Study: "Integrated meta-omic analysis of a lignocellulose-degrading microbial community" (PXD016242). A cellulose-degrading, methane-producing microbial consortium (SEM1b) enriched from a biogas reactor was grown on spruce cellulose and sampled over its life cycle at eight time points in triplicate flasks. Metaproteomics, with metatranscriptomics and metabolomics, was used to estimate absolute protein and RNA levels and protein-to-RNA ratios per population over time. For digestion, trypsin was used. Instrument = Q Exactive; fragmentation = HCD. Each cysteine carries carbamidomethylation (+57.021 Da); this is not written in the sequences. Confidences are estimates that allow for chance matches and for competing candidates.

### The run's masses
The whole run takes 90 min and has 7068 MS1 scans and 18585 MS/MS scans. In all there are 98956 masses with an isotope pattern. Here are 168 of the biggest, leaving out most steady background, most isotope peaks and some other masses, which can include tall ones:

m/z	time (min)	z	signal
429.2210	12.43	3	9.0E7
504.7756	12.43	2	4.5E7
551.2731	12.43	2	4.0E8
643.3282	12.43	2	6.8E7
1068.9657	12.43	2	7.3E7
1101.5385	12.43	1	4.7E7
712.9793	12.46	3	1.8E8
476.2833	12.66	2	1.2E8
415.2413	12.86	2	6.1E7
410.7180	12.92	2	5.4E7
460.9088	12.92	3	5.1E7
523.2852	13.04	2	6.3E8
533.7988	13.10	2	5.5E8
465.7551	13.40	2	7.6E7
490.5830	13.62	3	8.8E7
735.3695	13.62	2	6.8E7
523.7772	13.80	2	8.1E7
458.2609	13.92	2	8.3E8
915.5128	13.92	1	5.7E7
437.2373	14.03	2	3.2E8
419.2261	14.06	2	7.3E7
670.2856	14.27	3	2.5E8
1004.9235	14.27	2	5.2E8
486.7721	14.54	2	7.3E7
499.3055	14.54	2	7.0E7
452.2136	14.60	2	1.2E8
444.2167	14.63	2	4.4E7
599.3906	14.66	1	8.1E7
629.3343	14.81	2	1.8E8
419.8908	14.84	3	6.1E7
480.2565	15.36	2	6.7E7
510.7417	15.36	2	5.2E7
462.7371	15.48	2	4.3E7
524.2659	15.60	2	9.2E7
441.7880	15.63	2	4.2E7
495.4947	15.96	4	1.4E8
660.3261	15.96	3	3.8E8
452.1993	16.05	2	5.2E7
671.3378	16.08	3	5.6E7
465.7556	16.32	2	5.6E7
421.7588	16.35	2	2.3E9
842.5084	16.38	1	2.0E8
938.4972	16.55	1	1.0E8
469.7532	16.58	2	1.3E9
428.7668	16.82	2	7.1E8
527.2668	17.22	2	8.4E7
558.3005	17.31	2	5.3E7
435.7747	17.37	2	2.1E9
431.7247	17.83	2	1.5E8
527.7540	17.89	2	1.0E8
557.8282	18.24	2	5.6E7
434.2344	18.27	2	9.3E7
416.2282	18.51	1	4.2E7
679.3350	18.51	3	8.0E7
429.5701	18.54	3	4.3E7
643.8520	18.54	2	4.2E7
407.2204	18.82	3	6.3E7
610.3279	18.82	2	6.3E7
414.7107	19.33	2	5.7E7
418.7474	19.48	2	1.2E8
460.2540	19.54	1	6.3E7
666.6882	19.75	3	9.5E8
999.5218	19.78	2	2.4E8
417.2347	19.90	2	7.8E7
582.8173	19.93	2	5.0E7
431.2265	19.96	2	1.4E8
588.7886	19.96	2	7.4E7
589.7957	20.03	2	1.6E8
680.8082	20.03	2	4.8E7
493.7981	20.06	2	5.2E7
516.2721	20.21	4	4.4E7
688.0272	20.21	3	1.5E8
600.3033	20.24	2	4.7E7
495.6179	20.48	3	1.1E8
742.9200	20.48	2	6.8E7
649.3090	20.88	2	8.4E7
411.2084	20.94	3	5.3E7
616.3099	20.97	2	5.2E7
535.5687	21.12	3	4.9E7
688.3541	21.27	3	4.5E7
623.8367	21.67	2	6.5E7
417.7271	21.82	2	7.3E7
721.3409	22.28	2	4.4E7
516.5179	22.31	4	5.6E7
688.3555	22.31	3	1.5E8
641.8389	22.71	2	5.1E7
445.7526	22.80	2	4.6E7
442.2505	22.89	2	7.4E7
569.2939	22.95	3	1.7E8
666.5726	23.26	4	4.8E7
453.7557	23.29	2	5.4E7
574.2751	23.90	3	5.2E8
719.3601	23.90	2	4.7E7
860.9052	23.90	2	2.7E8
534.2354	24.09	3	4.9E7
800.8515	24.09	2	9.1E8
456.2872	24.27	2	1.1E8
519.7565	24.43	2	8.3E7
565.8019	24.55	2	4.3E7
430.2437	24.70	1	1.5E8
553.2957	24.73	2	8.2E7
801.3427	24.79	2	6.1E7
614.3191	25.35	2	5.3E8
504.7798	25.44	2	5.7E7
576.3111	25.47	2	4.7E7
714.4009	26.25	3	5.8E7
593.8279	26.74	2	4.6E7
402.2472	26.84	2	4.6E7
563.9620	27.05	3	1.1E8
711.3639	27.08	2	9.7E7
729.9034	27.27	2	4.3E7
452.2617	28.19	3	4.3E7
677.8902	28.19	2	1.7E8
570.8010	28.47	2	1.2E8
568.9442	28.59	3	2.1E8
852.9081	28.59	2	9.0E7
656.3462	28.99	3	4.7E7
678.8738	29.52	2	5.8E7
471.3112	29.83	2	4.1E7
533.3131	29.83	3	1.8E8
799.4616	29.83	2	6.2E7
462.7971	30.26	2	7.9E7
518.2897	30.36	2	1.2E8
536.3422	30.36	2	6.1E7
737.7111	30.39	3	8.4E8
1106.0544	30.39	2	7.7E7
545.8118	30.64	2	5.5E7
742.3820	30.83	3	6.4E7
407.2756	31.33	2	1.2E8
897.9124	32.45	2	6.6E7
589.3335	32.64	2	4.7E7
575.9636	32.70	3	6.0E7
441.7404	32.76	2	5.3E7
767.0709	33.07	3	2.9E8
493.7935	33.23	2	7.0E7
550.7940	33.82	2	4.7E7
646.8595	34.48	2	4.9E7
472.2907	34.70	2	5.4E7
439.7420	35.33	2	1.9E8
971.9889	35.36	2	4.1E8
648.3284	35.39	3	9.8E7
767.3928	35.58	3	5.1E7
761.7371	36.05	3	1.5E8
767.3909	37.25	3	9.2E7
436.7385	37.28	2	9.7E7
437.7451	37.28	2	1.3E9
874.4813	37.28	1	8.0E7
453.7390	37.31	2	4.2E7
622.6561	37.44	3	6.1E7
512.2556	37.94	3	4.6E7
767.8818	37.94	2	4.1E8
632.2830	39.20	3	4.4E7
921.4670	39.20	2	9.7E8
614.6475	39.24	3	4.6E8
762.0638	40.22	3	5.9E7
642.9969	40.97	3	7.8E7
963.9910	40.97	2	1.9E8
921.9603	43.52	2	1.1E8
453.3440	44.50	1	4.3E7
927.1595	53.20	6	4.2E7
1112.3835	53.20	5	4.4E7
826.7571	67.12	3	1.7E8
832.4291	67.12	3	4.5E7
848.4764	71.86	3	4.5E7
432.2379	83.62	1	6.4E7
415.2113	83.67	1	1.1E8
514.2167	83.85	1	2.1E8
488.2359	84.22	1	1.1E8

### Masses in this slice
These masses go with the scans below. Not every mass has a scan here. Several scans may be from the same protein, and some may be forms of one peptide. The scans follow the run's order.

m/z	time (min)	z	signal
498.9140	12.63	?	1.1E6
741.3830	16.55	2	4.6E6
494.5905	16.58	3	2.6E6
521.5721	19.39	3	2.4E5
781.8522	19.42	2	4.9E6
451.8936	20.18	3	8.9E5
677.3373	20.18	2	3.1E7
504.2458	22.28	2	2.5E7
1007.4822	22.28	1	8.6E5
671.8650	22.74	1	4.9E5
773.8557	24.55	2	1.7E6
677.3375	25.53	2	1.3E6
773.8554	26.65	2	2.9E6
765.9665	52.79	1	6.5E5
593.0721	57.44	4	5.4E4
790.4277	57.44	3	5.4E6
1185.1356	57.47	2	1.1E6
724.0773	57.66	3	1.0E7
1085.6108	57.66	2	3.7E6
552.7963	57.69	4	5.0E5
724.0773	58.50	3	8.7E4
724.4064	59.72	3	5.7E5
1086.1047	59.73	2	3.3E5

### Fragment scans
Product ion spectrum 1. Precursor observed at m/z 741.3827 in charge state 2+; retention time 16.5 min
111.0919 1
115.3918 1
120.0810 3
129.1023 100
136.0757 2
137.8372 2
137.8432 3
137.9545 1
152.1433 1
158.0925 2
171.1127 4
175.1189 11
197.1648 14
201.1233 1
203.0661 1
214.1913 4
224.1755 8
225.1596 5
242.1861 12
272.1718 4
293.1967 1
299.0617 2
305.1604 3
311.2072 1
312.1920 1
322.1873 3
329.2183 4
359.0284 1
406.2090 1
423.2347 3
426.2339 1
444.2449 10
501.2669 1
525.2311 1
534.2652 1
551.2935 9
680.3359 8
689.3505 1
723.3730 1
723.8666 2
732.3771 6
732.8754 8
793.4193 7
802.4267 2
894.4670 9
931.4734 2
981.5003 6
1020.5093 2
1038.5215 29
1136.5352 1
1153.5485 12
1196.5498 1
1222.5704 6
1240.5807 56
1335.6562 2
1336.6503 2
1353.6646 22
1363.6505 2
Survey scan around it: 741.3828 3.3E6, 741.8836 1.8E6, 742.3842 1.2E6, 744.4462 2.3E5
Explained peaks:
y1 175.1189
y2 322.1873
y3 423.2347
y4 551.2935
y5 680.3359
y6 793.4193
y7 894.4670
y8 981.5003
y9 1038.5215
y10 1153.5485
y11 1240.5807
y12 1353.6646
b2 242.1861
b3 329.2183
b4 444.2449
b5 501.2669
b7 689.3505
b8 802.4267
b9 931.4734
y1-NH3 158.0925
y2-NH3 305.1604
y3-NH3 406.2090
y4-NH3 534.2652
y9-H2O 1020.5093
y11-H2O 1222.5704
y12-H2O 1335.6562
b2-H2O 224.1755
b2-NH3 225.1596
b3-H2O 311.2072
b3-NH3 312.1920
b4-H2O 426.2339
a2 214.1913
prec-H2O^2 732.3771
prec-NH3^2 732.8754
int. LS 201.1233
int. SD 203.0661
Imm-F 120.0810
y12-H2O+i 1336.6503
Best match: KLSDGSTIEQTFR
Assignment confidence: secure
Protein: Elongation factor P (efp, B5Y8M4, Coprothermobacter proteolyticus)

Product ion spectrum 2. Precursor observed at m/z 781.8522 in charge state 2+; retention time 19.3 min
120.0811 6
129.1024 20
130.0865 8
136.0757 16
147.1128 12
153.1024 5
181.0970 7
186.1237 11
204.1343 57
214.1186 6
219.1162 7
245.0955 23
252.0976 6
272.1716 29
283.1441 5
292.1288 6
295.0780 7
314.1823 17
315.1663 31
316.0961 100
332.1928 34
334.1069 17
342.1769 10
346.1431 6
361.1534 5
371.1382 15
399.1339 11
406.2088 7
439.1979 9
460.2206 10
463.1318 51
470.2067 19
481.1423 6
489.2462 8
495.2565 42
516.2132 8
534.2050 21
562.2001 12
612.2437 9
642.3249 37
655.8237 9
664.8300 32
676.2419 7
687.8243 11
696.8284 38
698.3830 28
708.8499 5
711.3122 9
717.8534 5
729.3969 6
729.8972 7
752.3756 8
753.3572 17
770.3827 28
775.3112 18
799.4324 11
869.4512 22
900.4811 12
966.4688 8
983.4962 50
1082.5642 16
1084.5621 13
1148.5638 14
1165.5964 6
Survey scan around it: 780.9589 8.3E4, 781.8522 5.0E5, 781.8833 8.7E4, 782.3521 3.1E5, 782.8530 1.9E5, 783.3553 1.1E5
Explained peaks:
y1 147.1128
y2 204.1343
y3 332.1928
y4 495.2565
y5 642.3249
y6 770.3827
y7 869.4512
y8 983.4962
y9 1082.5642
b3 334.1069
b4 481.1423
y1-H2O 129.1024
y1-NH3 130.0865
y2-H2O 186.1237
y3-H2O 314.1823
y3-NH3 315.1663
y6-NH3 753.3572
y8-NH3 966.4688
y10-CH4SO 1165.5964
b3-H2O 316.0961
b4-H2O 463.1318
b5-CH4SO 516.2132
b5-H2O 562.2001
b6-H2O 676.2419
b7-H2O 775.3112
int. VN 214.1186
int. YQ 292.1288
int. M(+15.99)M(+15.99) 295.0780
int. NVQ 342.1769
int. M(+15.99)VN 361.1534
int. QFY 439.1979
int. M(+15.99)VNV 460.2206
int. NVQF 489.2462
Imm-F 120.0811
Imm-Y 136.0757
Best match: EGM(+15.99)M(+15.99)VNVQFYQGK
Assignment confidence: secure
Protein: Elongation factor P (efp, B5Y8M4, Coprothermobacter proteolyticus)

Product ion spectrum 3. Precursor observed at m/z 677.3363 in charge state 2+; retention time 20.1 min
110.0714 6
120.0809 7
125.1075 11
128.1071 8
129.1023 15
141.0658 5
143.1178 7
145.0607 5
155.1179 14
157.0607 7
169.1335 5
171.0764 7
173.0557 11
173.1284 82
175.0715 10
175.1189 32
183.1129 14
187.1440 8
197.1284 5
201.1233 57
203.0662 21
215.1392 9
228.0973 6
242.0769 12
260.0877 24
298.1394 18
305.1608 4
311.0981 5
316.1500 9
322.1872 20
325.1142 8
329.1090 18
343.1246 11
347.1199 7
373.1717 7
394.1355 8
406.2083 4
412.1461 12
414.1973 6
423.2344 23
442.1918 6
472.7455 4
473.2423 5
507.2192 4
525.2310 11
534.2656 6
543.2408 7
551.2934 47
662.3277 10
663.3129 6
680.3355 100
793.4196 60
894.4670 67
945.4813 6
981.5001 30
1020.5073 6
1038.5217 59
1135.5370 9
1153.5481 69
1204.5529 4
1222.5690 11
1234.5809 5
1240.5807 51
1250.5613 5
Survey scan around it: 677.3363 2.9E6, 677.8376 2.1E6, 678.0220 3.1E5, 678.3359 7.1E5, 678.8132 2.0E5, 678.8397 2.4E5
Relative to scan 1, the neutral mass is about 128.09 Da lighter. The peaks in common include that scan's y4, y5, y6, y7, y8, y9, y10 and y11. Moved by the same mass: scan 1's b3 to 201.1233 (b2 here), b4 to 316.1500 (b3 here), b5 to 373.1717 (b4 here).
Explained peaks:
y1 175.1189
y2 322.1872
y3 423.2344
y4 551.2934
y5 680.3355
y6 793.4196
y7 894.4670
y8 981.5001
y9 1038.5217
y10 1153.5481
y11 1240.5807
b2 201.1233
b3 316.1500
b4 373.1717
y2-NH3 305.1608
y3-NH3 406.2083
y4-NH3 534.2656
y5-H2O 662.3277
y5-NH3 663.3129
y9-H2O 1020.5073
y10-H2O 1135.5370
y11-H2O 1222.5690
b2-H2O 183.1129
b3-H2O 298.1394
b5-H2O 442.1918
b6-H2O 543.2408
a2 173.1284
int. GS 145.0607
int. DG 173.0557
int. SD-CO 175.0715
int. TI-CO 187.1440
int. TI-H2O 197.1284
int. SD 203.0662
int. TI 215.1392
int. SDG-H2O 242.0769
int. SDG 260.0877
int. SDGS 347.1199
Imm-F 120.0809
Best match: LSDGSTIEQTFR
Assignment confidence: secure
Protein: Elongation factor P (efp, B5Y8M4, Coprothermobacter proteolyticus)

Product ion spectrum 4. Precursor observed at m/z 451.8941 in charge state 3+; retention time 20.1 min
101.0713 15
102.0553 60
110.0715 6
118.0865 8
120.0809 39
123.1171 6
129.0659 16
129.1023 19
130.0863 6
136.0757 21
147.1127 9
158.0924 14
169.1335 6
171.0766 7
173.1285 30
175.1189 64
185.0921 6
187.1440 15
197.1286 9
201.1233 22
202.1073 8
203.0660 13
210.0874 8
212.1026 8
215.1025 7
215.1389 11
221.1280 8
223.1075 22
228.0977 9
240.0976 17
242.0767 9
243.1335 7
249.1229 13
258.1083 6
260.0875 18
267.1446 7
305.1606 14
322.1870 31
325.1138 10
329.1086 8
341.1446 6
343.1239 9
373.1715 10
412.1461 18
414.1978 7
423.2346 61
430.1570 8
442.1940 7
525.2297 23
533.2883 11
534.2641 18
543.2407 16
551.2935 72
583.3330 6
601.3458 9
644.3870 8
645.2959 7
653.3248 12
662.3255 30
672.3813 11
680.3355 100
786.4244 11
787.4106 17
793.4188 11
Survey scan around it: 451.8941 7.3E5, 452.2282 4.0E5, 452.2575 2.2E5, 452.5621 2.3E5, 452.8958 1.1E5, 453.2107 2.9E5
The same neutral mass as scan 3, at another charge and at about the same time. The peaks in common include that scan's b2, b4, y1, y2, y3, y4, y5 and y6.
Explained peaks:
y1 175.1189
y2 322.1870
y3 423.2346
y4 551.2935
y5 680.3355
y6 793.4188
y11^3 414.1978
b2 201.1233
b4 373.1715
y1-NH3 158.0924
y2-NH3 305.1606
y4-H2O 533.2883
y4-NH3 534.2641
y4-H2O^2 267.1446
y5-H2O 662.3255
b5-H2O 442.1940
b6-H2O 543.2407
a2 173.1285
int. TI-CO 187.1440
int. TI-H2O 197.1286
int. SD 203.0660
int. TI 215.1389
int. TF-CO 221.1280
int. EQ-H2O 240.0976
int. SDG-H2O 242.0767
int. IE 243.1335
int. TF 249.1229
int. EQ 258.1083
int. SDG 260.0875
Imm-Q 101.0713
Imm-E 102.0553
Imm-F 120.0809
Best match: LSDGSTIEQTFR
Assignment confidence: secure
Protein: Elongation factor P (efp, B5Y8M4, Coprothermobacter proteolyticus)

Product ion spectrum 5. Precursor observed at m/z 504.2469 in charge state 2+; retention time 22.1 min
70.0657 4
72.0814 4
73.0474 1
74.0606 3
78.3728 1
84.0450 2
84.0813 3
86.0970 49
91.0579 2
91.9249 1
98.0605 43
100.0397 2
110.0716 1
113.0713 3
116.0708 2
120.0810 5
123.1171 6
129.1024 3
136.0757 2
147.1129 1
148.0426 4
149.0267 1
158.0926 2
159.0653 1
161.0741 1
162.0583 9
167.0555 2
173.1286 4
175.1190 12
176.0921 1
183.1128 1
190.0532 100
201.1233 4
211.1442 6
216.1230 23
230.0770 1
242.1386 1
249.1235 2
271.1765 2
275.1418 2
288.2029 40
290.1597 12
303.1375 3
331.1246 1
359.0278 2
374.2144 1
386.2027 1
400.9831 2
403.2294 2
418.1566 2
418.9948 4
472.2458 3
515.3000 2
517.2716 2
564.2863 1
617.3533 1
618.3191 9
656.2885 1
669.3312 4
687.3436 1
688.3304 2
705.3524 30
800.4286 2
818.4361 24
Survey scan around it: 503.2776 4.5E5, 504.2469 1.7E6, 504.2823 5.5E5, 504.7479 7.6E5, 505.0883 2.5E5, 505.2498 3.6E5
Explained peaks:
y1 175.1190
y2 288.2029
y3 403.2294
y4 517.2716
y5 618.3191
y6 705.3524
y7 818.4361
b1 190.0532
b2 303.1375
y1-NH3 158.0926
y2-NH3 271.1765
y3-NH3 386.2027
y6-H2O 687.3436
y6-NH3 688.3304
y7-H2O 800.4286
b6-CH4SO 656.2885
a1 162.0583
a2 275.1418
prec-CH4SO^2 472.2458
int. IS-CO 173.1286
int. IS-H2O 183.1128
int. IS 201.1233
int. ND 230.0770
int. TND 331.1246
int. STND 418.1566
Imm-T 74.0606
Imm-L/I 86.0970
Best match: (+42.01)-M(+15.99)ISTNDLR
Assignment confidence: secure
Protein: Elongation factor P (efp, B5Y8M4, Coprothermobacter proteolyticus)

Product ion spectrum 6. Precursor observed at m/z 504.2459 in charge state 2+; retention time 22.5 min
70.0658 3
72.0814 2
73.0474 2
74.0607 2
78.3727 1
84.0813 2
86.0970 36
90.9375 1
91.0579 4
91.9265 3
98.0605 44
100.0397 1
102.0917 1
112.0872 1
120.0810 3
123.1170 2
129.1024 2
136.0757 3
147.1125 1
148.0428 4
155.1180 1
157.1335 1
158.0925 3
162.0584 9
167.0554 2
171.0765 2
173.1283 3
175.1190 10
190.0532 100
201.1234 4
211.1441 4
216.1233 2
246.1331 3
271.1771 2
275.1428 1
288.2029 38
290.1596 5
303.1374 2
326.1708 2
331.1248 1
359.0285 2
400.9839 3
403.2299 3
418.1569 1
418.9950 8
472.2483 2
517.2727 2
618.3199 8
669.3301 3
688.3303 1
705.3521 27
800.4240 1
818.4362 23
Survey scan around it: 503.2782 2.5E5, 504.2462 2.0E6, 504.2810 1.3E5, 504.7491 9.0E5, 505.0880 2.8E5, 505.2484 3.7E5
The same precursor as scan 5 and at about the same time. The peaks in common include scan 5's b2, y1, y2, y3, y4, y5, y6 and y7.
Explained peaks:
y1 175.1190
y2 288.2029
y3 403.2299
y4 517.2727
y5 618.3199
y6 705.3521
y7 818.4362
b1 190.0532
b2 303.1374
y1-NH3 158.0925
y2-NH3 271.1771
y6-NH3 688.3303
y7-H2O 800.4240
b3-CH4SO 326.1708
a1 162.0584
a2 275.1428
prec-CH4SO^2 472.2483
int. IS-CO 173.1283
int. IS 201.1234
int. TND 331.1248
int. STND 418.1569
Imm-T 74.0607
Imm-L/I 86.0970
Imm-R-NH3 112.0872
Best match: (+42.01)-M(+15.99)ISTNDLR
Assignment confidence: secure
Protein: Elongation factor P (efp, B5Y8M4, Coprothermobacter proteolyticus)

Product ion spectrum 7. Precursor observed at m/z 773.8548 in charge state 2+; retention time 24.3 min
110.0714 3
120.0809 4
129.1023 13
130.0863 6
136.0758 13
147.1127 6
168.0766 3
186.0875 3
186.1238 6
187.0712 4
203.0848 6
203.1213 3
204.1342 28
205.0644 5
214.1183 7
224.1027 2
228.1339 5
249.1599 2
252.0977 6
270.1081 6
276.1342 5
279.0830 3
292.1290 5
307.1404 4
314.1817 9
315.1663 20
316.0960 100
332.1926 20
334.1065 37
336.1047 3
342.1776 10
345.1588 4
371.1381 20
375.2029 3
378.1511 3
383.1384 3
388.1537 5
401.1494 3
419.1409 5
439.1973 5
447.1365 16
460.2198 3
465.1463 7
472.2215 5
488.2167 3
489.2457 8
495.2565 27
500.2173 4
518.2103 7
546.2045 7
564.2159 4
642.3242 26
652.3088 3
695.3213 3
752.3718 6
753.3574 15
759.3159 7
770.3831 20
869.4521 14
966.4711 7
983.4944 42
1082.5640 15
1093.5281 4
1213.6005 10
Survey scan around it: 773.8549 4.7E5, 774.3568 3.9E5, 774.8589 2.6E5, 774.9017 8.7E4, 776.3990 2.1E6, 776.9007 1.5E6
Against scan 2, this peptide measures about 15.99 Da lighter. The peaks in common include that scan's y2, y3, y4, y5, y6, y7, y8 and y9. Shifted by that mass: scan 2's b4 to 465.1463.
Explained peaks:
y1 147.1127
y2 204.1342
y3 332.1926
y4 495.2565
y5 642.3242
y6 770.3831
y7 869.4521
y8 983.4944
y9 1082.5640
y10 1213.6005
b2 187.0712
b3 334.1065
b4 465.1463
b5 564.2159
y1-H2O 129.1023
y1-NH3 130.0863
y2-H2O 186.1238
y3-H2O 314.1817
y3-NH3 315.1663
y6-NH3 753.3574
y8-NH3 966.4711
b3-CH4SO 270.1081
b3-H2O 316.0960
b4-CH4SO 401.1494
b4-H2O 447.1365
b5-CH4SO 500.2173
b5-H2O 546.2045
b7-H2O 759.3159
int. QG 186.0875
int. GM(+15.99) 205.0644
int. VN 214.1183
int. VQ 228.1339
int. QF 276.1342
int. M(+15.99)M 279.0830
int. YQ 292.1290
int. GM(+15.99)M 336.1047
int. NVQ 342.1776
int. MVN 345.1588
int. VQF 375.2029
int. M(+15.99)MV 378.1511
int. QFY 439.1973
int. NVQF 489.2457
Imm-F 120.0809
Imm-Y 136.0758
Best match: EGM(+15.99)MVNVQFYQGK
Assignment confidence: secure
Protein: Elongation factor P (efp, B5Y8M4, Coprothermobacter proteolyticus)

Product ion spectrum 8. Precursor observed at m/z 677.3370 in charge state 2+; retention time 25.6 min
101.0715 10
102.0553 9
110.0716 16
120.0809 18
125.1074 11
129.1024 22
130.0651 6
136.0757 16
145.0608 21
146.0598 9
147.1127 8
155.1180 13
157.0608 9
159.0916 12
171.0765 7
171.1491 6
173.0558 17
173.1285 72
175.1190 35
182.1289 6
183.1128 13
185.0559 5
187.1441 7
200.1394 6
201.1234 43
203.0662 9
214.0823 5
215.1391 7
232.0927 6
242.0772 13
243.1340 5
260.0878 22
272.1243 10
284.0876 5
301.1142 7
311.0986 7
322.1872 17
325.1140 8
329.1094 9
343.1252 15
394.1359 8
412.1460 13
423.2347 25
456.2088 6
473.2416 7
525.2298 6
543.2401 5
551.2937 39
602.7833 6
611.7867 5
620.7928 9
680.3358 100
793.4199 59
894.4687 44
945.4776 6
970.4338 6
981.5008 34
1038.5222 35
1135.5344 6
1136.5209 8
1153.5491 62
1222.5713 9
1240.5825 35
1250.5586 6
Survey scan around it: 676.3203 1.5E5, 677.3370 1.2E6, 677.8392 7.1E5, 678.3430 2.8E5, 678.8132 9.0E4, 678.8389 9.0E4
Same neutral mass as scan 4, in a different charge state, but 5 min later. Recurring here: scan 4's b2, y1, y2, y3, y4, y5 and y6.
Explained peaks:
y1 175.1190
y2 322.1872
y3 423.2347
y4 551.2937
y5 680.3358
y6 793.4199
y7 894.4687
y8 981.5008
y9 1038.5222
y10 1153.5491
y11 1240.5825
y11^2 620.7928
b2 201.1234
y10-H2O 1135.5344
y10-NH3 1136.5209
y11-H2O 1222.5713
y11-H2O^2 611.7867
b2-H2O 183.1128
b6-H2O 543.2401
a2 173.1285
int. GS 145.0608
int. DG 173.0558
int. SD-H2O 185.0559
int. TI-CO 187.1441
int. SD 203.0662
int. TI 215.1391
int. SDG-H2O 242.0772
int. IE 243.1340
int. SDG 260.0878
Imm-Q 101.0715
Imm-E 102.0553
Imm-F 120.0809
Best match: LSDGSTIEQTFR
Assignment confidence: secure
Protein: Elongation factor P (efp, B5Y8M4, Coprothermobacter proteolyticus)

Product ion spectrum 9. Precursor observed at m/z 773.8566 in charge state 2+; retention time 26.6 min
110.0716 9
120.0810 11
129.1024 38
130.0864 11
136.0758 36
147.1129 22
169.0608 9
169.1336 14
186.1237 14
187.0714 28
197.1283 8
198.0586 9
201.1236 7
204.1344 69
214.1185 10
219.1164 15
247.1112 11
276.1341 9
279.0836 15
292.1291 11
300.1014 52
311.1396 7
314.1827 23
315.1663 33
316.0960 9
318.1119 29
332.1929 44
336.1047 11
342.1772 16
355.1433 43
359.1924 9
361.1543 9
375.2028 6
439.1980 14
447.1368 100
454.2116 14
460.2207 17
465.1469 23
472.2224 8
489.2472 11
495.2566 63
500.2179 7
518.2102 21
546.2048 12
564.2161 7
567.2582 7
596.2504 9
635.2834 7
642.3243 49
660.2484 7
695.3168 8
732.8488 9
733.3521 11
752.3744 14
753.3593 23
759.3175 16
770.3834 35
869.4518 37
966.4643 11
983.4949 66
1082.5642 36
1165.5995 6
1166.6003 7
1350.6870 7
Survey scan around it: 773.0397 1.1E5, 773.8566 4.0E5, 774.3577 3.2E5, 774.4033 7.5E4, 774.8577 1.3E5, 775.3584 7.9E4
The same precursor as scan 7, but 2 min later. A modification may sit on another residue here, which would move the fragments between the two sites. The peaks in common include scan 7's y2, y3, y4, y5, y6, y7, y8 and y9.
Explained peaks:
y1 147.1129
y2 204.1344
y3 332.1929
y4 495.2566
y5 642.3243
y6 770.3834
y7 869.4518
y8 983.4949
y9 1082.5642
b2 187.0714
b3 318.1119
b4 465.1469
b5 564.2161
y1-H2O 129.1024
y1-NH3 130.0864
y2-H2O 186.1237
y3-H2O 314.1827
y3-NH3 315.1663
y6-NH3 753.3593
y8-NH3 966.4643
y10-CH4SO 1165.5995
b2-H2O 169.0608
b3-H2O 300.1014
b4-H2O 447.1368
b5-CH4SO 500.2179
b5-H2O 546.2048
b6-H2O 660.2484
b7-H2O 759.3175
int. VN 214.1185
int. M(+15.99)V-CO 219.1164
int. M(+15.99)V 247.1112
int. QF 276.1341
int. MM(+15.99) 279.0836
int. YQ 292.1291
int. FY 311.1396
int. GMM(+15.99) 336.1047
int. NVQ 342.1772
int. M(+15.99)VN 361.1543
int. VQF 375.2028
int. QFY 439.1980
int. M(+15.99)VNV 460.2207
int. NVQF 489.2472
int. QFYQ 567.2582
Imm-F 120.0810
Imm-Y 136.0758
y10-CH4SO+i 1166.6003
Best match: EGMM(+15.99)VNVQFYQGK
Assignment confidence: secure
Protein: Elongation factor P (efp, B5Y8M4, Coprothermobacter proteolyticus)

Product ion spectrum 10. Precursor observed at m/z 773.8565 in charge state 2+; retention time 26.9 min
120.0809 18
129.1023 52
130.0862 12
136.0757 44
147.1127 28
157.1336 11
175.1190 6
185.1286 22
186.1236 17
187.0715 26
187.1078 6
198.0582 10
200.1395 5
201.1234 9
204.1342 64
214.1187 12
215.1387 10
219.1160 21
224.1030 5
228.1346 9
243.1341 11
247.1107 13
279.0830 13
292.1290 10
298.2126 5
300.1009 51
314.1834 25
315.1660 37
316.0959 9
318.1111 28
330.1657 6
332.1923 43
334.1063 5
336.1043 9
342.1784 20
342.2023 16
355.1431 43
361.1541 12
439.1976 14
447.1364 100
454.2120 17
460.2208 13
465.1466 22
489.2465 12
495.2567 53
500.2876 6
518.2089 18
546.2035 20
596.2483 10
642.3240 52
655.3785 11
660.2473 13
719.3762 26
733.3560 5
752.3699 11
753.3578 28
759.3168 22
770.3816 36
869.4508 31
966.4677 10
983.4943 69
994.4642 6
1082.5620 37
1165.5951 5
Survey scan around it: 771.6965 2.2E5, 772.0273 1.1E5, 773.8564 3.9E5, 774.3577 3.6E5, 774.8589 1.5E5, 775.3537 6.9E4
Same precursor as scan 9 and at about the same time. The peaks in common include scan 9's y2, y3, y4, y5, y6, y7, y8 and y9.
Explained peaks:
y1 147.1127
y2 204.1342
y3 332.1923
y4 495.2567
y5 642.3240
y6 770.3816
y7 869.4508
y8 983.4943
y9 1082.5620
b2 187.0715
b3 318.1111
b4 465.1466
y1-H2O 129.1023
y1-NH3 130.0862
y2-H2O 186.1236
y2-NH3 187.1078
y3-H2O 314.1834
y3-NH3 315.1660
y6-NH3 753.3578
y8-NH3 966.4677
y10-CH4SO 1165.5951
b3-H2O 300.1009
b4-H2O 447.1364
b5-H2O 546.2035
b6-H2O 660.2473
b7-H2O 759.3168
int. VQ-CO 200.1395
int. VN 214.1187
int. M(+15.99)V-CO 219.1160
int. VQ 228.1346
int. M(+15.99)V 247.1107
int. MM(+15.99) 279.0830
int. YQ 292.1290
int. GMM(+15.99) 336.1043
int. NVQ 342.1784
int. M(+15.99)VN 361.1541
int. QFY 439.1976
int. M(+15.99)VNV 460.2208
int. NVQF 489.2465
Imm-F 120.0809
Imm-Y 136.0757
Best match: EGMM(+15.99)VNVQFYQGK
Assignment confidence: probable
Protein: Elongation factor P (efp, B5Y8M4, Coprothermobacter proteolyticus)

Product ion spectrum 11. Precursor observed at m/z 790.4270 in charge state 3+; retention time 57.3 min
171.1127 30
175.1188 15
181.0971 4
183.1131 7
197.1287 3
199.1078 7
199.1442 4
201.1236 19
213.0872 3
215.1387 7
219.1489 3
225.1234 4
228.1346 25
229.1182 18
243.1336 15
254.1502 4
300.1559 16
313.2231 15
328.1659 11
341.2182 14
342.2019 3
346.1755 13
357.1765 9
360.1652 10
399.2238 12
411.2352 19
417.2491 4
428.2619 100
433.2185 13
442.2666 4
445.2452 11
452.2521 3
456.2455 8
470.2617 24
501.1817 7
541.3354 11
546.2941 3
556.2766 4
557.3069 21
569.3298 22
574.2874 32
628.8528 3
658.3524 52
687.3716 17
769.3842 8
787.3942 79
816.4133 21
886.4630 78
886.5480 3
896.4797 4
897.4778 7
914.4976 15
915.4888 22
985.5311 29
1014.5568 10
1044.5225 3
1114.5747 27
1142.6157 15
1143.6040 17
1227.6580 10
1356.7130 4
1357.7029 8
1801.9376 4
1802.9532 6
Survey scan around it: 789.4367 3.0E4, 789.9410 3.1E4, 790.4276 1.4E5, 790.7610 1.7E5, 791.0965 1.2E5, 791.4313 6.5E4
Explained peaks:
y1 175.1188
y4 428.2619
y5 557.3069
y6 658.3524
y7 787.3942
y8 886.4630
y9 985.5311
y10 1114.5747
y11 1227.6580
y12 1356.7130
b2 171.1127
b3 228.1346
b4 341.2182
b5 470.2617
b6 569.3298
b9 914.4976
b11 1142.6157
y4-NH3 411.2352
y7-H2O 769.3842
b5-H2O 452.2521
b9-H2O 896.4797
a4 313.2231
a5 442.2666
a6 541.3354
int. PT-H2O 181.0971
int. VP 197.1287
int. PT 199.1078
int. VV 199.1442
int. EV-CO 201.1236
int. IE-CO 215.1387
int. IE-H2O 225.1234
int. EV 229.1182
int. IE 243.1336
int. PGV 254.1502
int. GIE 300.1559
int. PTF-H2O 328.1659
int. IEV 342.2019
int. PTF 346.1755
int. VGIE 399.2238
int. VPTF 445.2452
int. PTFVE 574.2874
int. PTFVEL 687.3716
Best match: AVGIEVPTFVELEVVETEPGVR
Assignment confidence: secure
Protein: Elongation factor P (efp, B5Y8M4, Coprothermobacter proteolyticus)

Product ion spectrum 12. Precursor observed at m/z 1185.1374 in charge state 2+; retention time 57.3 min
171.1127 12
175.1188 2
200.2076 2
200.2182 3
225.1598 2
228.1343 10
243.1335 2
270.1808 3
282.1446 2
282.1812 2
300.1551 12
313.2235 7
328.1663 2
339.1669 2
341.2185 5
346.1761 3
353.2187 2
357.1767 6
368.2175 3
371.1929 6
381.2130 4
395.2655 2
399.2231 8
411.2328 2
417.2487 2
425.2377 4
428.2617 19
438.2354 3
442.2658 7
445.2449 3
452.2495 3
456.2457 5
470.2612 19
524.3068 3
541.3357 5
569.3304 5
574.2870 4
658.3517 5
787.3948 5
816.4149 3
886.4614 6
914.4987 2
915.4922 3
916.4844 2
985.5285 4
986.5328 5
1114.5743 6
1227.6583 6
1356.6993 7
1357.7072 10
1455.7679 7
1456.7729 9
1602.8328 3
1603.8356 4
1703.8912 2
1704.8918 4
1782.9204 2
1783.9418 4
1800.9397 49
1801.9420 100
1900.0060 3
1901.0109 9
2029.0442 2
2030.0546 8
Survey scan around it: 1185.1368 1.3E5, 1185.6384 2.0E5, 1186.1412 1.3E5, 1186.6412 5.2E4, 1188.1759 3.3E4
Same neutral mass as scan 11, at another charge and at about the same time. The peaks in common include scan 11's y4, y6, y7, y8, y9, y10, y11 and y12.
Explained peaks:
y1 175.1188
y4 428.2617
y6 658.3517
y7 787.3948
y8 886.4614
y9 985.5285
y10 1114.5743
y11 1227.6583
y12 1356.6993
y13 1455.7679
y14 1602.8328
y15 1703.8912
y16 1800.9397
y17 1900.0060
y18 2029.0442
b2 171.1127
b3 228.1343
b4 341.2185
b5 470.2612
b6 569.3304
b9 914.4987
y4-NH3 411.2328
y16-H2O 1782.9204
b5-H2O 452.2495
a4 313.2235
a5 442.2658
a6 541.3357
int. IE 243.1335
int. VGI 270.1808
int. GIE-H2O 282.1446
int. GIE 300.1551
int. PTF-H2O 328.1663
int. PTF 346.1761
int. VGIE 399.2231
int. VPTF 445.2449
int. PTFVE 574.2870
y9+i 986.5328
y12+i 1357.7072
y13+i 1456.7729
y14+i 1603.8356
y15+i 1704.8918
y16+i 1801.9420
Best match: AVGIEVPTFVELEVVETEPGVR
Assignment confidence: secure
Protein: Elongation factor P (efp, B5Y8M4, Coprothermobacter proteolyticus)

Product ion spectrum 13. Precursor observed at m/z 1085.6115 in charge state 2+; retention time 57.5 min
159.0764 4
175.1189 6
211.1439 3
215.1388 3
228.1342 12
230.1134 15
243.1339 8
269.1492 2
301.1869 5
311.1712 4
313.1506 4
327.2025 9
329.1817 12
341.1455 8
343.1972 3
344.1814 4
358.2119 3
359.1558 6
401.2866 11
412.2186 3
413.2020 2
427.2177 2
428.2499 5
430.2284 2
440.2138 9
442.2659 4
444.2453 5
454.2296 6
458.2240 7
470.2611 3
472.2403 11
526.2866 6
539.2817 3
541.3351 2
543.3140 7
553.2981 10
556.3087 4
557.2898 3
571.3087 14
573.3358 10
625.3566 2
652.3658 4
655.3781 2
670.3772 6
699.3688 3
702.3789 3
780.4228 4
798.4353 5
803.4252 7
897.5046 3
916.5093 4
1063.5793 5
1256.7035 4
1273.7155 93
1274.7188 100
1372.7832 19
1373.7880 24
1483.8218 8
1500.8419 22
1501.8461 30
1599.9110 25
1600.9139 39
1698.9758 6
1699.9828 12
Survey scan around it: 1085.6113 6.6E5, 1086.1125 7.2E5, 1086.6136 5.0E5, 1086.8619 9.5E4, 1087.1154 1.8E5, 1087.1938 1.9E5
Explained peaks:
y1 175.1189
y3 401.2866
y5 573.3358
y6 702.3789
y7 803.4252
y8 916.5093
y9 1063.5793
y11 1273.7155
y12 1372.7832
y13 1500.8419
y14 1599.9110
y15 1698.9758
b2 243.1339
b3 344.1814
b5 472.2403
b6 571.3087
b7 670.3772
b8 798.4353
b9 897.5046
y5-NH3 556.3087
y13-NH3 1483.8218
b5-H2O 454.2296
b6-H2O 553.2981
b7-H2O 652.3658
b8-H2O 780.4228
a2 215.1388
a5 444.2453
a6 543.3140
int. TG 159.0764
int. PL 211.1439
int. VQ 228.1342
int. TGA 230.1134
int. VVQ 327.2025
int. TGAV 329.1817
int. PLF 358.2119
int. ETGA 359.1558
y11+i 1274.7188
y12+i 1373.7880
y13+i 1501.8461
y14+i 1600.9139
y15+i 1699.9828
Best match: LETGAVVQVPLFITEGDIIR
Assignment confidence: secure
Protein: Elongation factor P (efp, B5Y8M4, Coprothermobacter proteolyticus)

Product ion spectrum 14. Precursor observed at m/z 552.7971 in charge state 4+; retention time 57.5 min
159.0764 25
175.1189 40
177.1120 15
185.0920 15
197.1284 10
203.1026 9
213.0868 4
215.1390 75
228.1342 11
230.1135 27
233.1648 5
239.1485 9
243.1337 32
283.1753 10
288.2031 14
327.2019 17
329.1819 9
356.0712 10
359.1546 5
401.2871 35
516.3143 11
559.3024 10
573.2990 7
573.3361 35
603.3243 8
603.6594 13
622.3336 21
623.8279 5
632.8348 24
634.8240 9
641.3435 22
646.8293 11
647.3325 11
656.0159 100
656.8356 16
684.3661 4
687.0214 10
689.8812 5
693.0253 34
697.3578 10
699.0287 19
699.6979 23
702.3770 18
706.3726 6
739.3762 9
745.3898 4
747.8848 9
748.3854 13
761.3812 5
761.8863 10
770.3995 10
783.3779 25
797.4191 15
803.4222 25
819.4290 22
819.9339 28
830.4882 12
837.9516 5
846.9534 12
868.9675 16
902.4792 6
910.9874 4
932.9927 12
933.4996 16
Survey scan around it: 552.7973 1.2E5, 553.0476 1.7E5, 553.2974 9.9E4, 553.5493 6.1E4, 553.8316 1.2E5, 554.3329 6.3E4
Explained peaks: none made
Best match: not identified

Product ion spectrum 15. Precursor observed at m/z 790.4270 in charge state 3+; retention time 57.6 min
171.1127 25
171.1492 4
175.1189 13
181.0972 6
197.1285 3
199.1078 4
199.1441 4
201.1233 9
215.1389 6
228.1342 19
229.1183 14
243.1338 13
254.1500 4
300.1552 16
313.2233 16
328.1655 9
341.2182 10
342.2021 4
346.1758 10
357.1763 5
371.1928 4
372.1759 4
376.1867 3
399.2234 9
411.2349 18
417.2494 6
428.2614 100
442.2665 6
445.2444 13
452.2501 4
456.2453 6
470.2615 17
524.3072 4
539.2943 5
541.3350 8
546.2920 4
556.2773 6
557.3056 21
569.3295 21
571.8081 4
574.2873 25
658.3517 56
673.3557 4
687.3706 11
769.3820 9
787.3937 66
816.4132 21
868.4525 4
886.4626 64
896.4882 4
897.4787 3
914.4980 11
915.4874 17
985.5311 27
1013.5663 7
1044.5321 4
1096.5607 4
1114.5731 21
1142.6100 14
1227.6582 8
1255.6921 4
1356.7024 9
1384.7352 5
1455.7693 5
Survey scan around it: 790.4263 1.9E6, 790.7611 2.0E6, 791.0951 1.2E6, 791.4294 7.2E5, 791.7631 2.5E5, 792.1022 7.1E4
The same precursor as scan 11 and at about the same time. Recurring here: scan 11's y5, y6, y7, y8, y9, y10, y11 and y12.
Explained peaks:
y1 175.1189
y4 428.2614
y5 557.3056
y6 658.3517
y7 787.3937
y8 886.4626
y9 985.5311
y10 1114.5731
y11 1227.6582
y12 1356.7024
y13 1455.7693
b2 171.1127
b3 228.1342
b4 341.2182
b5 470.2615
b6 569.3295
b9 914.4980
b10 1013.5663
b11 1142.6100
b12 1255.6921
b13 1384.7352
y4-NH3 411.2349
y5-H2O 539.2943
y7-H2O 769.3820
y8-H2O 868.4525
y10-H2O 1096.5607
b5-H2O 452.2501
b9-H2O 896.4882
a4 313.2233
a5 442.2665
a6 541.3350
int. VV-CO 171.1492
int. PT-H2O 181.0972
int. VP 197.1285
int. PT 199.1078
int. VV 199.1441
int. EV-CO 201.1233
int. IE-CO 215.1389
int. EV 229.1183
int. IE 243.1338
int. PGV 254.1500
int. GIE 300.1552
int. PTF-H2O 328.1655
int. IEV 342.2021
int. PTF 346.1758
int. ELE 372.1759
int. FVE 376.1867
int. VGIE 399.2234
int. VPTF 445.2444
int. PTFVE 574.2873
int. PTFVEL 687.3706
Best match: AVGIEVPTFVELEVVETEPGVR
Assignment confidence: secure
Protein: Elongation factor P (efp, B5Y8M4, Coprothermobacter proteolyticus)

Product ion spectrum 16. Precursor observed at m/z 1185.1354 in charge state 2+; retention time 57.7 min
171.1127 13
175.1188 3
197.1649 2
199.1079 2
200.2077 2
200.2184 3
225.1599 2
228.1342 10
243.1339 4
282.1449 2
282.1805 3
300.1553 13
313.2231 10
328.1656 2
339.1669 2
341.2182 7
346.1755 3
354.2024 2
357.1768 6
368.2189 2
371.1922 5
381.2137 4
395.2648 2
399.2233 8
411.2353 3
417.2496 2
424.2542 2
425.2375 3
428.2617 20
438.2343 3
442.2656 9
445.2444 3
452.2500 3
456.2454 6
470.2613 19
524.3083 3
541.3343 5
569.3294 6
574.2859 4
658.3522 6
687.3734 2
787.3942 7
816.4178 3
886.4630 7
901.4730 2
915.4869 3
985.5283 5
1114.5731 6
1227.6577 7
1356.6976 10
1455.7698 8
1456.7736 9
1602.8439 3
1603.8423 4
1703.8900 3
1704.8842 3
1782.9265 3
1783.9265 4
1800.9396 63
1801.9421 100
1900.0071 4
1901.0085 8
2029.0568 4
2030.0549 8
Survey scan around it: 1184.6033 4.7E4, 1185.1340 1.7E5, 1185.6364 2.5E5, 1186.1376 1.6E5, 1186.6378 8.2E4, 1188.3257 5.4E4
The same neutral mass as scan 11, at another charge and at about the same time. Recurring here: that scan's y4, y6, y7, y8, y9, y10, y11 and y12.
Explained peaks:
y1 175.1188
y4 428.2617
y6 658.3522
y7 787.3942
y8 886.4630
y9 985.5283
y10 1114.5731
y11 1227.6577
y12 1356.6976
y13 1455.7698
y14 1602.8439
y15 1703.8900
y16 1800.9396
y17 1900.0071
y18 2029.0568
b2 171.1127
b3 228.1342
b4 341.2182
b5 470.2613
b6 569.3294
y4-NH3 411.2353
y16-H2O 1782.9265
y16-NH3 1783.9265
b5-H2O 452.2500
a4 313.2231
a5 442.2656
a6 541.3343
int. PT 199.1079
int. IE 243.1339
int. GIE-H2O 282.1449
int. GIE 300.1553
int. PTF-H2O 328.1656
int. PTF 346.1755
int. VGIE 399.2233
int. VPTF 445.2444
int. PTFVE 574.2859
int. PTFVEL 687.3734
y13+i 1456.7736
y14+i 1603.8423
y15+i 1704.8842
y16+i 1801.9421
y17+i 1901.0085
y18+i 2030.0549
Best match: AVGIEVPTFVELEVVETEPGVR
Assignment confidence: secure
Protein: Elongation factor P (efp, B5Y8M4, Coprothermobacter proteolyticus)

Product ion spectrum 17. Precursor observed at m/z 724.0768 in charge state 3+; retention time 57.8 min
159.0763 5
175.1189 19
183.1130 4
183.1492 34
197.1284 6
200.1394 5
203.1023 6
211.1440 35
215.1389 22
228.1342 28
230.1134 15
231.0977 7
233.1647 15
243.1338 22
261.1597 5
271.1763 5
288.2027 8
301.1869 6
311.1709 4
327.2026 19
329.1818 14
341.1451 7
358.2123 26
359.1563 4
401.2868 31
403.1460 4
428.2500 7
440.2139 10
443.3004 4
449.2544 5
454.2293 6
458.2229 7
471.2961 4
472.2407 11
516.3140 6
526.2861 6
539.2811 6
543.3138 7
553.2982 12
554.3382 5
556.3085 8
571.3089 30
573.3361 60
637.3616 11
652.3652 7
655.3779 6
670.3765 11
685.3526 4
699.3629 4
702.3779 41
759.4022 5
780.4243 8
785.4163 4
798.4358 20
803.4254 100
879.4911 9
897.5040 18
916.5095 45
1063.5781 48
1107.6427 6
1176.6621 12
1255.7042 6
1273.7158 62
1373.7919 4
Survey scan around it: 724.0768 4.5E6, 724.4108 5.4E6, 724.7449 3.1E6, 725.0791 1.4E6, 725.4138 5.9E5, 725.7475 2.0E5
Same neutral mass as scan 13, in a different charge state and at about the same time. Recurring here: scan 13's y1, y3, y5, y6, y7, y8, y9 and y11.
Explained peaks:
y1 175.1189
y2 288.2027
y3 401.2868
y4 516.3140
y5 573.3361
y6 702.3779
y7 803.4254
y8 916.5095
y9 1063.5781
y10 1176.6621
y11 1273.7158
y11^2 637.3616
b2 243.1338
b5 472.2407
b6 571.3089
b7 670.3765
b8 798.4358
b9 897.5040
b11 1107.6427
y2-NH3 271.1763
y5-NH3 556.3085
y6-NH3 685.3526
y7-H2O 785.4163
y11-H2O 1255.7042
b5-H2O 454.2293
b6-H2O 553.2982
b7-H2O 652.3652
b8-H2O 780.4243
b9-H2O 879.4911
a2 215.1389
a6 543.3138
int. TG 159.0763
int. PL-CO 183.1492
int. VP 197.1284
int. VQ-CO 200.1394
int. ET-CO 203.1023
int. PL 211.1440
int. VQ 228.1342
int. TGA 230.1134
int. ET 231.0977
int. LF-CO 233.1647
int. LF 261.1597
int. VVQ 327.2026
int. TGAV 329.1818
int. PLF 358.2123
int. ETGA 359.1563
int. TEGD 403.1460
int. PLFI 471.2961
Best match: LETGAVVQVPLFITEGDIIR
Assignment confidence: secure
Protein: Elongation factor P (efp, B5Y8M4, Coprothermobacter proteolyticus)

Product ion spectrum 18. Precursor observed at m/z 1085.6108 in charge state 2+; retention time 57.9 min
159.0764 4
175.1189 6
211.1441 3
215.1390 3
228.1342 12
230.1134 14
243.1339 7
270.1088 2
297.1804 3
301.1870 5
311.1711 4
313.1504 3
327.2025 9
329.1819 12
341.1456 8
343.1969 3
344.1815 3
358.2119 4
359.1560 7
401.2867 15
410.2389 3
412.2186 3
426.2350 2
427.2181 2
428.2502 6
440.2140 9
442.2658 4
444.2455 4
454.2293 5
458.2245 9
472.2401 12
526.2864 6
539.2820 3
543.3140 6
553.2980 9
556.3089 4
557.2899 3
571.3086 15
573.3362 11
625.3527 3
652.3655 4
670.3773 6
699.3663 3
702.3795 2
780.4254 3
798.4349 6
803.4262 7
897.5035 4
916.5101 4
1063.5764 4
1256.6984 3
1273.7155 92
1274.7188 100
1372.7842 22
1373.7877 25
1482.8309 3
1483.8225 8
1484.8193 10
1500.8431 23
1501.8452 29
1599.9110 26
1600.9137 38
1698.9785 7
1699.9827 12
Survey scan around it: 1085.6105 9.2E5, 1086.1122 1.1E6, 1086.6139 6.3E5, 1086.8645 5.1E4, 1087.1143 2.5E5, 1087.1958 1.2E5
Same precursor as scan 13 and at about the same time. The peaks in common include that scan's y7, y8, y9, y11, y12, y13, y14 and y15.
Explained peaks:
y1 175.1189
y3 401.2867
y5 573.3362
y6 702.3795
y7 803.4262
y8 916.5101
y9 1063.5764
y11 1273.7155
y12 1372.7842
y13 1500.8431
y14 1599.9110
y15 1698.9785
b2 243.1339
b3 344.1815
b5 472.2401
b6 571.3086
b7 670.3773
b8 798.4349
b9 897.5035
y5-NH3 556.3089
y11-NH3 1256.6984
y13-H2O 1482.8309
y13-NH3 1483.8225
b5-H2O 454.2293
b6-H2O 553.2980
b7-H2O 652.3655
b8-H2O 780.4254
a2 215.1390
a5 444.2455
a6 543.3140
int. TG 159.0764
int. PL 211.1441
int. VQ 228.1342
int. TGA 230.1134
int. VVQ 327.2025
int. TGAV 329.1819
int. PLF 358.2119
int. ETGA 359.1560
y11+i 1274.7188
y12+i 1373.7877
y13-NH3+i 1484.8193
y13+i 1501.8452
y14+i 1600.9137
y15+i 1699.9827
Best match: LETGAVVQVPLFITEGDIIR
Assignment confidence: secure
Protein: Elongation factor P (efp, B5Y8M4, Coprothermobacter proteolyticus)

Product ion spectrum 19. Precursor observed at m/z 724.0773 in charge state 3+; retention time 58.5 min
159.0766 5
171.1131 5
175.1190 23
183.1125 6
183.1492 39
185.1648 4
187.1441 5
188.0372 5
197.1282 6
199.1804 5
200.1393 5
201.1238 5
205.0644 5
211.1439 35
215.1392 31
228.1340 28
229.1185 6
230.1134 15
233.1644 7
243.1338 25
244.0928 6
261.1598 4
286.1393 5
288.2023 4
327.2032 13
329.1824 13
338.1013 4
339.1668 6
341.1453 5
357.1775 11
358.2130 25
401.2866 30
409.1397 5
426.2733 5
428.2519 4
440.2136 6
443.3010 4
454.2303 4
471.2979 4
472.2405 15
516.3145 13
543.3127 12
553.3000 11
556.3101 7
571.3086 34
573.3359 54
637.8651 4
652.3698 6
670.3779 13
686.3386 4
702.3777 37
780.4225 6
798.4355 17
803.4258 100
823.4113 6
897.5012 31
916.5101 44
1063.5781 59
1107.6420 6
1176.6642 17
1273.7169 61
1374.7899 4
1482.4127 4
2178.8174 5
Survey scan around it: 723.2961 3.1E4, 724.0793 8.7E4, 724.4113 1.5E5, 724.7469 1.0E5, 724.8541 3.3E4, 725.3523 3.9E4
Same precursor as scan 17. Shared peaks include scan 17's y4, y5, y6, y7, y8, y9, y10 and y11.
Explained peaks:
y1 175.1190
y2 288.2023
y3 401.2866
y4 516.3145
y5 573.3359
y6 702.3777
y7 803.4258
y8 916.5101
y9 1063.5781
y10 1176.6642
y11 1273.7169
b2 243.1338
b5 472.2405
b6 571.3086
b7 670.3779
b8 798.4355
b9 897.5012
b11 1107.6420
y5-NH3 556.3101
b5-H2O 454.2303
b6-H2O 553.3000
b7-H2O 652.3698
b8-H2O 780.4225
a2 215.1392
a6 543.3127
int. TG 159.0766
int. AV 171.1131
int. PL-CO 183.1492
int. VP 197.1282
int. VQ-CO 200.1393
int. DI-CO 201.1238
int. PL 211.1439
int. VQ 228.1340
int. DI 229.1185
int. TGA 230.1134
int. LF-CO 233.1644
int. LF 261.1598
int. GDI 286.1393
int. VVQ 327.2032
int. TGAV 329.1824
int. PLF 358.2130
int. VVQV 426.2733
int. PLFI 471.2979
Best match: LETGAVVQVPLFITEGDIIR
Assignment confidence: secure
Protein: Elongation factor P (efp, B5Y8M4, Coprothermobacter proteolyticus)

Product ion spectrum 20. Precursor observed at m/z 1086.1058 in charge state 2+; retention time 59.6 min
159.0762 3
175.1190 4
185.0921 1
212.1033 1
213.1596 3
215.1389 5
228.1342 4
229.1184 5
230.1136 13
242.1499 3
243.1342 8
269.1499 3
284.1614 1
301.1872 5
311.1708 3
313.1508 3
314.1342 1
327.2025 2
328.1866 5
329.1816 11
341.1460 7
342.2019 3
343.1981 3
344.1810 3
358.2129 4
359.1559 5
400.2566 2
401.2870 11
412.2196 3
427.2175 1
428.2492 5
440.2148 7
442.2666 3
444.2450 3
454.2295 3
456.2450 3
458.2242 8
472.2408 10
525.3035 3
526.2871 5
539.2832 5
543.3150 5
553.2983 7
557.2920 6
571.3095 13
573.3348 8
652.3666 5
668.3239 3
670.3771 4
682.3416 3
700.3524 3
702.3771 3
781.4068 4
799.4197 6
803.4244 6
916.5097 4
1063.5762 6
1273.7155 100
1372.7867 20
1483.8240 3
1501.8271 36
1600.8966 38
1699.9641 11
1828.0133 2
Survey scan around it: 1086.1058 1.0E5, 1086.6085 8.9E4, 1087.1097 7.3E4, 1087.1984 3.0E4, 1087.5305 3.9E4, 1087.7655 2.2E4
Compared with scan 19, the neutral mass is about 0.99 Da heavier. Shared peaks include that scan's y1, y3, y5, y6, y7, y8, y9 and y11. Shifted by that mass: scan 19's b8 to 799.4197.
Explained peaks:
y1 175.1190
y3 401.2870
y5 573.3348
y6 702.3771
y7 803.4244
y8 916.5097
y9 1063.5762
y11 1273.7155
y12 1372.7867
y13 1501.8271
y14 1600.8966
y15 1699.9641
y17 1828.0133
b2 243.1342
b3 344.1810
b5 472.2408
b6 571.3095
b7 670.3771
b8 799.4197
y13-H2O 1483.8240
b5-H2O 454.2295
b6-H2O 553.2983
b7-H2O 652.3666
b8-H2O 781.4068
a2 215.1389
a5 444.2450
a6 543.3150
int. TG 159.0762
int. TGA-H2O 212.1033
int. GAV 228.1342
int. VQ(+0.98) 229.1184
int. TGA 230.1136
int. GAVV 327.2025
int. VVQ(+0.98) 328.1866
int. TGAV 329.1816
int. DII 342.2019
int. PLF 358.2129
int. ETGA 359.1559
Best match: LETGAVVQ(+0.98)VPLFITEGDIIR
Assignment confidence: secure
Protein: Elongation factor P (efp, B5Y8M4, Coprothermobacter proteolyticus)

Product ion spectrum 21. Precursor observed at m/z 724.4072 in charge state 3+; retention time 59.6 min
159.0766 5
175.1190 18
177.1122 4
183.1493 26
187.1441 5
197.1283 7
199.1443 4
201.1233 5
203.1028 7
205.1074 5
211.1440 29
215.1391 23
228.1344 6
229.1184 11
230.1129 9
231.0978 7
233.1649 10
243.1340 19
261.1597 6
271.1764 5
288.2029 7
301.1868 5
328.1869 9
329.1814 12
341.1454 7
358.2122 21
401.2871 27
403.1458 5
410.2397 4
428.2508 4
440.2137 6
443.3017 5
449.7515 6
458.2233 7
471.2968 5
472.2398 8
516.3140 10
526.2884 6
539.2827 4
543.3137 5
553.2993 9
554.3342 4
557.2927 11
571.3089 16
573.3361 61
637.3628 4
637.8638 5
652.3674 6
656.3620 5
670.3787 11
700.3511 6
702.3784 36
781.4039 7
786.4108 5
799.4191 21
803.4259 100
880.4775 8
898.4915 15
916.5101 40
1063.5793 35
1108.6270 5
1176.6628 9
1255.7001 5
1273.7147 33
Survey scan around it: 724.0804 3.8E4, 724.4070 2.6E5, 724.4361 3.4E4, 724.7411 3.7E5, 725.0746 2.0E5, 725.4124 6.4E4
The same neutral mass as scan 20, in a different charge state and at about the same time. The peaks in common include that scan's y1, y3, y5, y6, y7, y8, y9 and y11.
Explained peaks:
y1 175.1190
y2 288.2029
y3 401.2871
y4 516.3140
y5 573.3361
y6 702.3784
y7 803.4259
y8 916.5101
y9 1063.5793
y10 1176.6628
y11 1273.7147
y11^2 637.3628
b2 243.1340
b5 472.2398
b6 571.3089
b7 670.3787
b8 799.4191
b9 898.4915
b11 1108.6270
b12 1255.7001
y2-NH3 271.1764
y8-H2O^2 449.7515
b6-H2O 553.2993
b7-H2O 652.3674
b8-H2O 781.4039
b9-H2O 880.4775
a2 215.1391
a6 543.3137
int. TG 159.0766
int. PL-CO 183.1493
int. VP 197.1283
int. VV 199.1443
int. VQ(+0.98)-CO 201.1233
int. ET-CO 203.1028
int. PL 211.1440
int. GAV 228.1344
int. VQ(+0.98) 229.1184
int. TGA 230.1129
int. ET 231.0978
int. LF-CO 233.1649
int. LF 261.1597
int. VVQ(+0.98) 328.1869
int. TGAV 329.1814
int. PLF 358.2122
int. TEGD 403.1458
int. PLFI 471.2968
y11^2+i 637.8638
Best match: LETGAVVQ(+0.98)VPLFITEGDIIR
Assignment confidence: secure
Protein: Elongation factor P (efp, B5Y8M4, Coprothermobacter proteolyticus)

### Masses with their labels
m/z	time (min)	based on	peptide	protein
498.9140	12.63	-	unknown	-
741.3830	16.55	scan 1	KLSDGSTIEQTFR	efp
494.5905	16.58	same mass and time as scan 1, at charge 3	KLSDGSTIEQTFR	efp
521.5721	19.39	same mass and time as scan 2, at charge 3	EGM(+15.99)M(+15.99)VNVQFYQGK	efp
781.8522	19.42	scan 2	EGM(+15.99)M(+15.99)VNVQFYQGK	efp
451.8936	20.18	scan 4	LSDGSTIEQTFR	efp
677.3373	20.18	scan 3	LSDGSTIEQTFR	efp
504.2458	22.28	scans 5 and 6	(+42.01)-M(+15.99)ISTNDLR	efp
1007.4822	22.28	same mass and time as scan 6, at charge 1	(+42.01)-M(+15.99)ISTNDLR	efp
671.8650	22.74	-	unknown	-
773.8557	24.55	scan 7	EGM(+15.99)MVNVQFYQGK	efp
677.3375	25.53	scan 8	LSDGSTIEQTFR	efp
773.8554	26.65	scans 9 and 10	EGMM(+15.99)VNVQFYQGK	efp
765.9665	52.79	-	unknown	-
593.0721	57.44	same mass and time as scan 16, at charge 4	AVGIEVPTFVELEVVETEPGVR	efp
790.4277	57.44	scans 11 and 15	AVGIEVPTFVELEVVETEPGVR	efp
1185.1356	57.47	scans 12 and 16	AVGIEVPTFVELEVVETEPGVR	efp
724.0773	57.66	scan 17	LETGAVVQVPLFITEGDIIR	efp
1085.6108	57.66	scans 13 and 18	LETGAVVQVPLFITEGDIIR	efp
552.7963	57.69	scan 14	unknown	-
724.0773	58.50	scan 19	LETGAVVQVPLFITEGDIIR	efp
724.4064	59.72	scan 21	LETGAVVQ(+0.98)VPLFITEGDIIR	efp
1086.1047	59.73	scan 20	LETGAVVQ(+0.98)VPLFITEGDIIR	efp

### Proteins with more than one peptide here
- Scans 1, 2, 3, 4, 5, 6, 7, 8, 9, 10, 11, 12, 13, 15, 16, 17, 18, 19, 20 and 21: 6 peptides of Elongation factor P (efp, B5Y8M4, Coprothermobacter proteolyticus). These scans cover residues 1-8, 43-55, 107-141 and 154-173 of its 186 residues.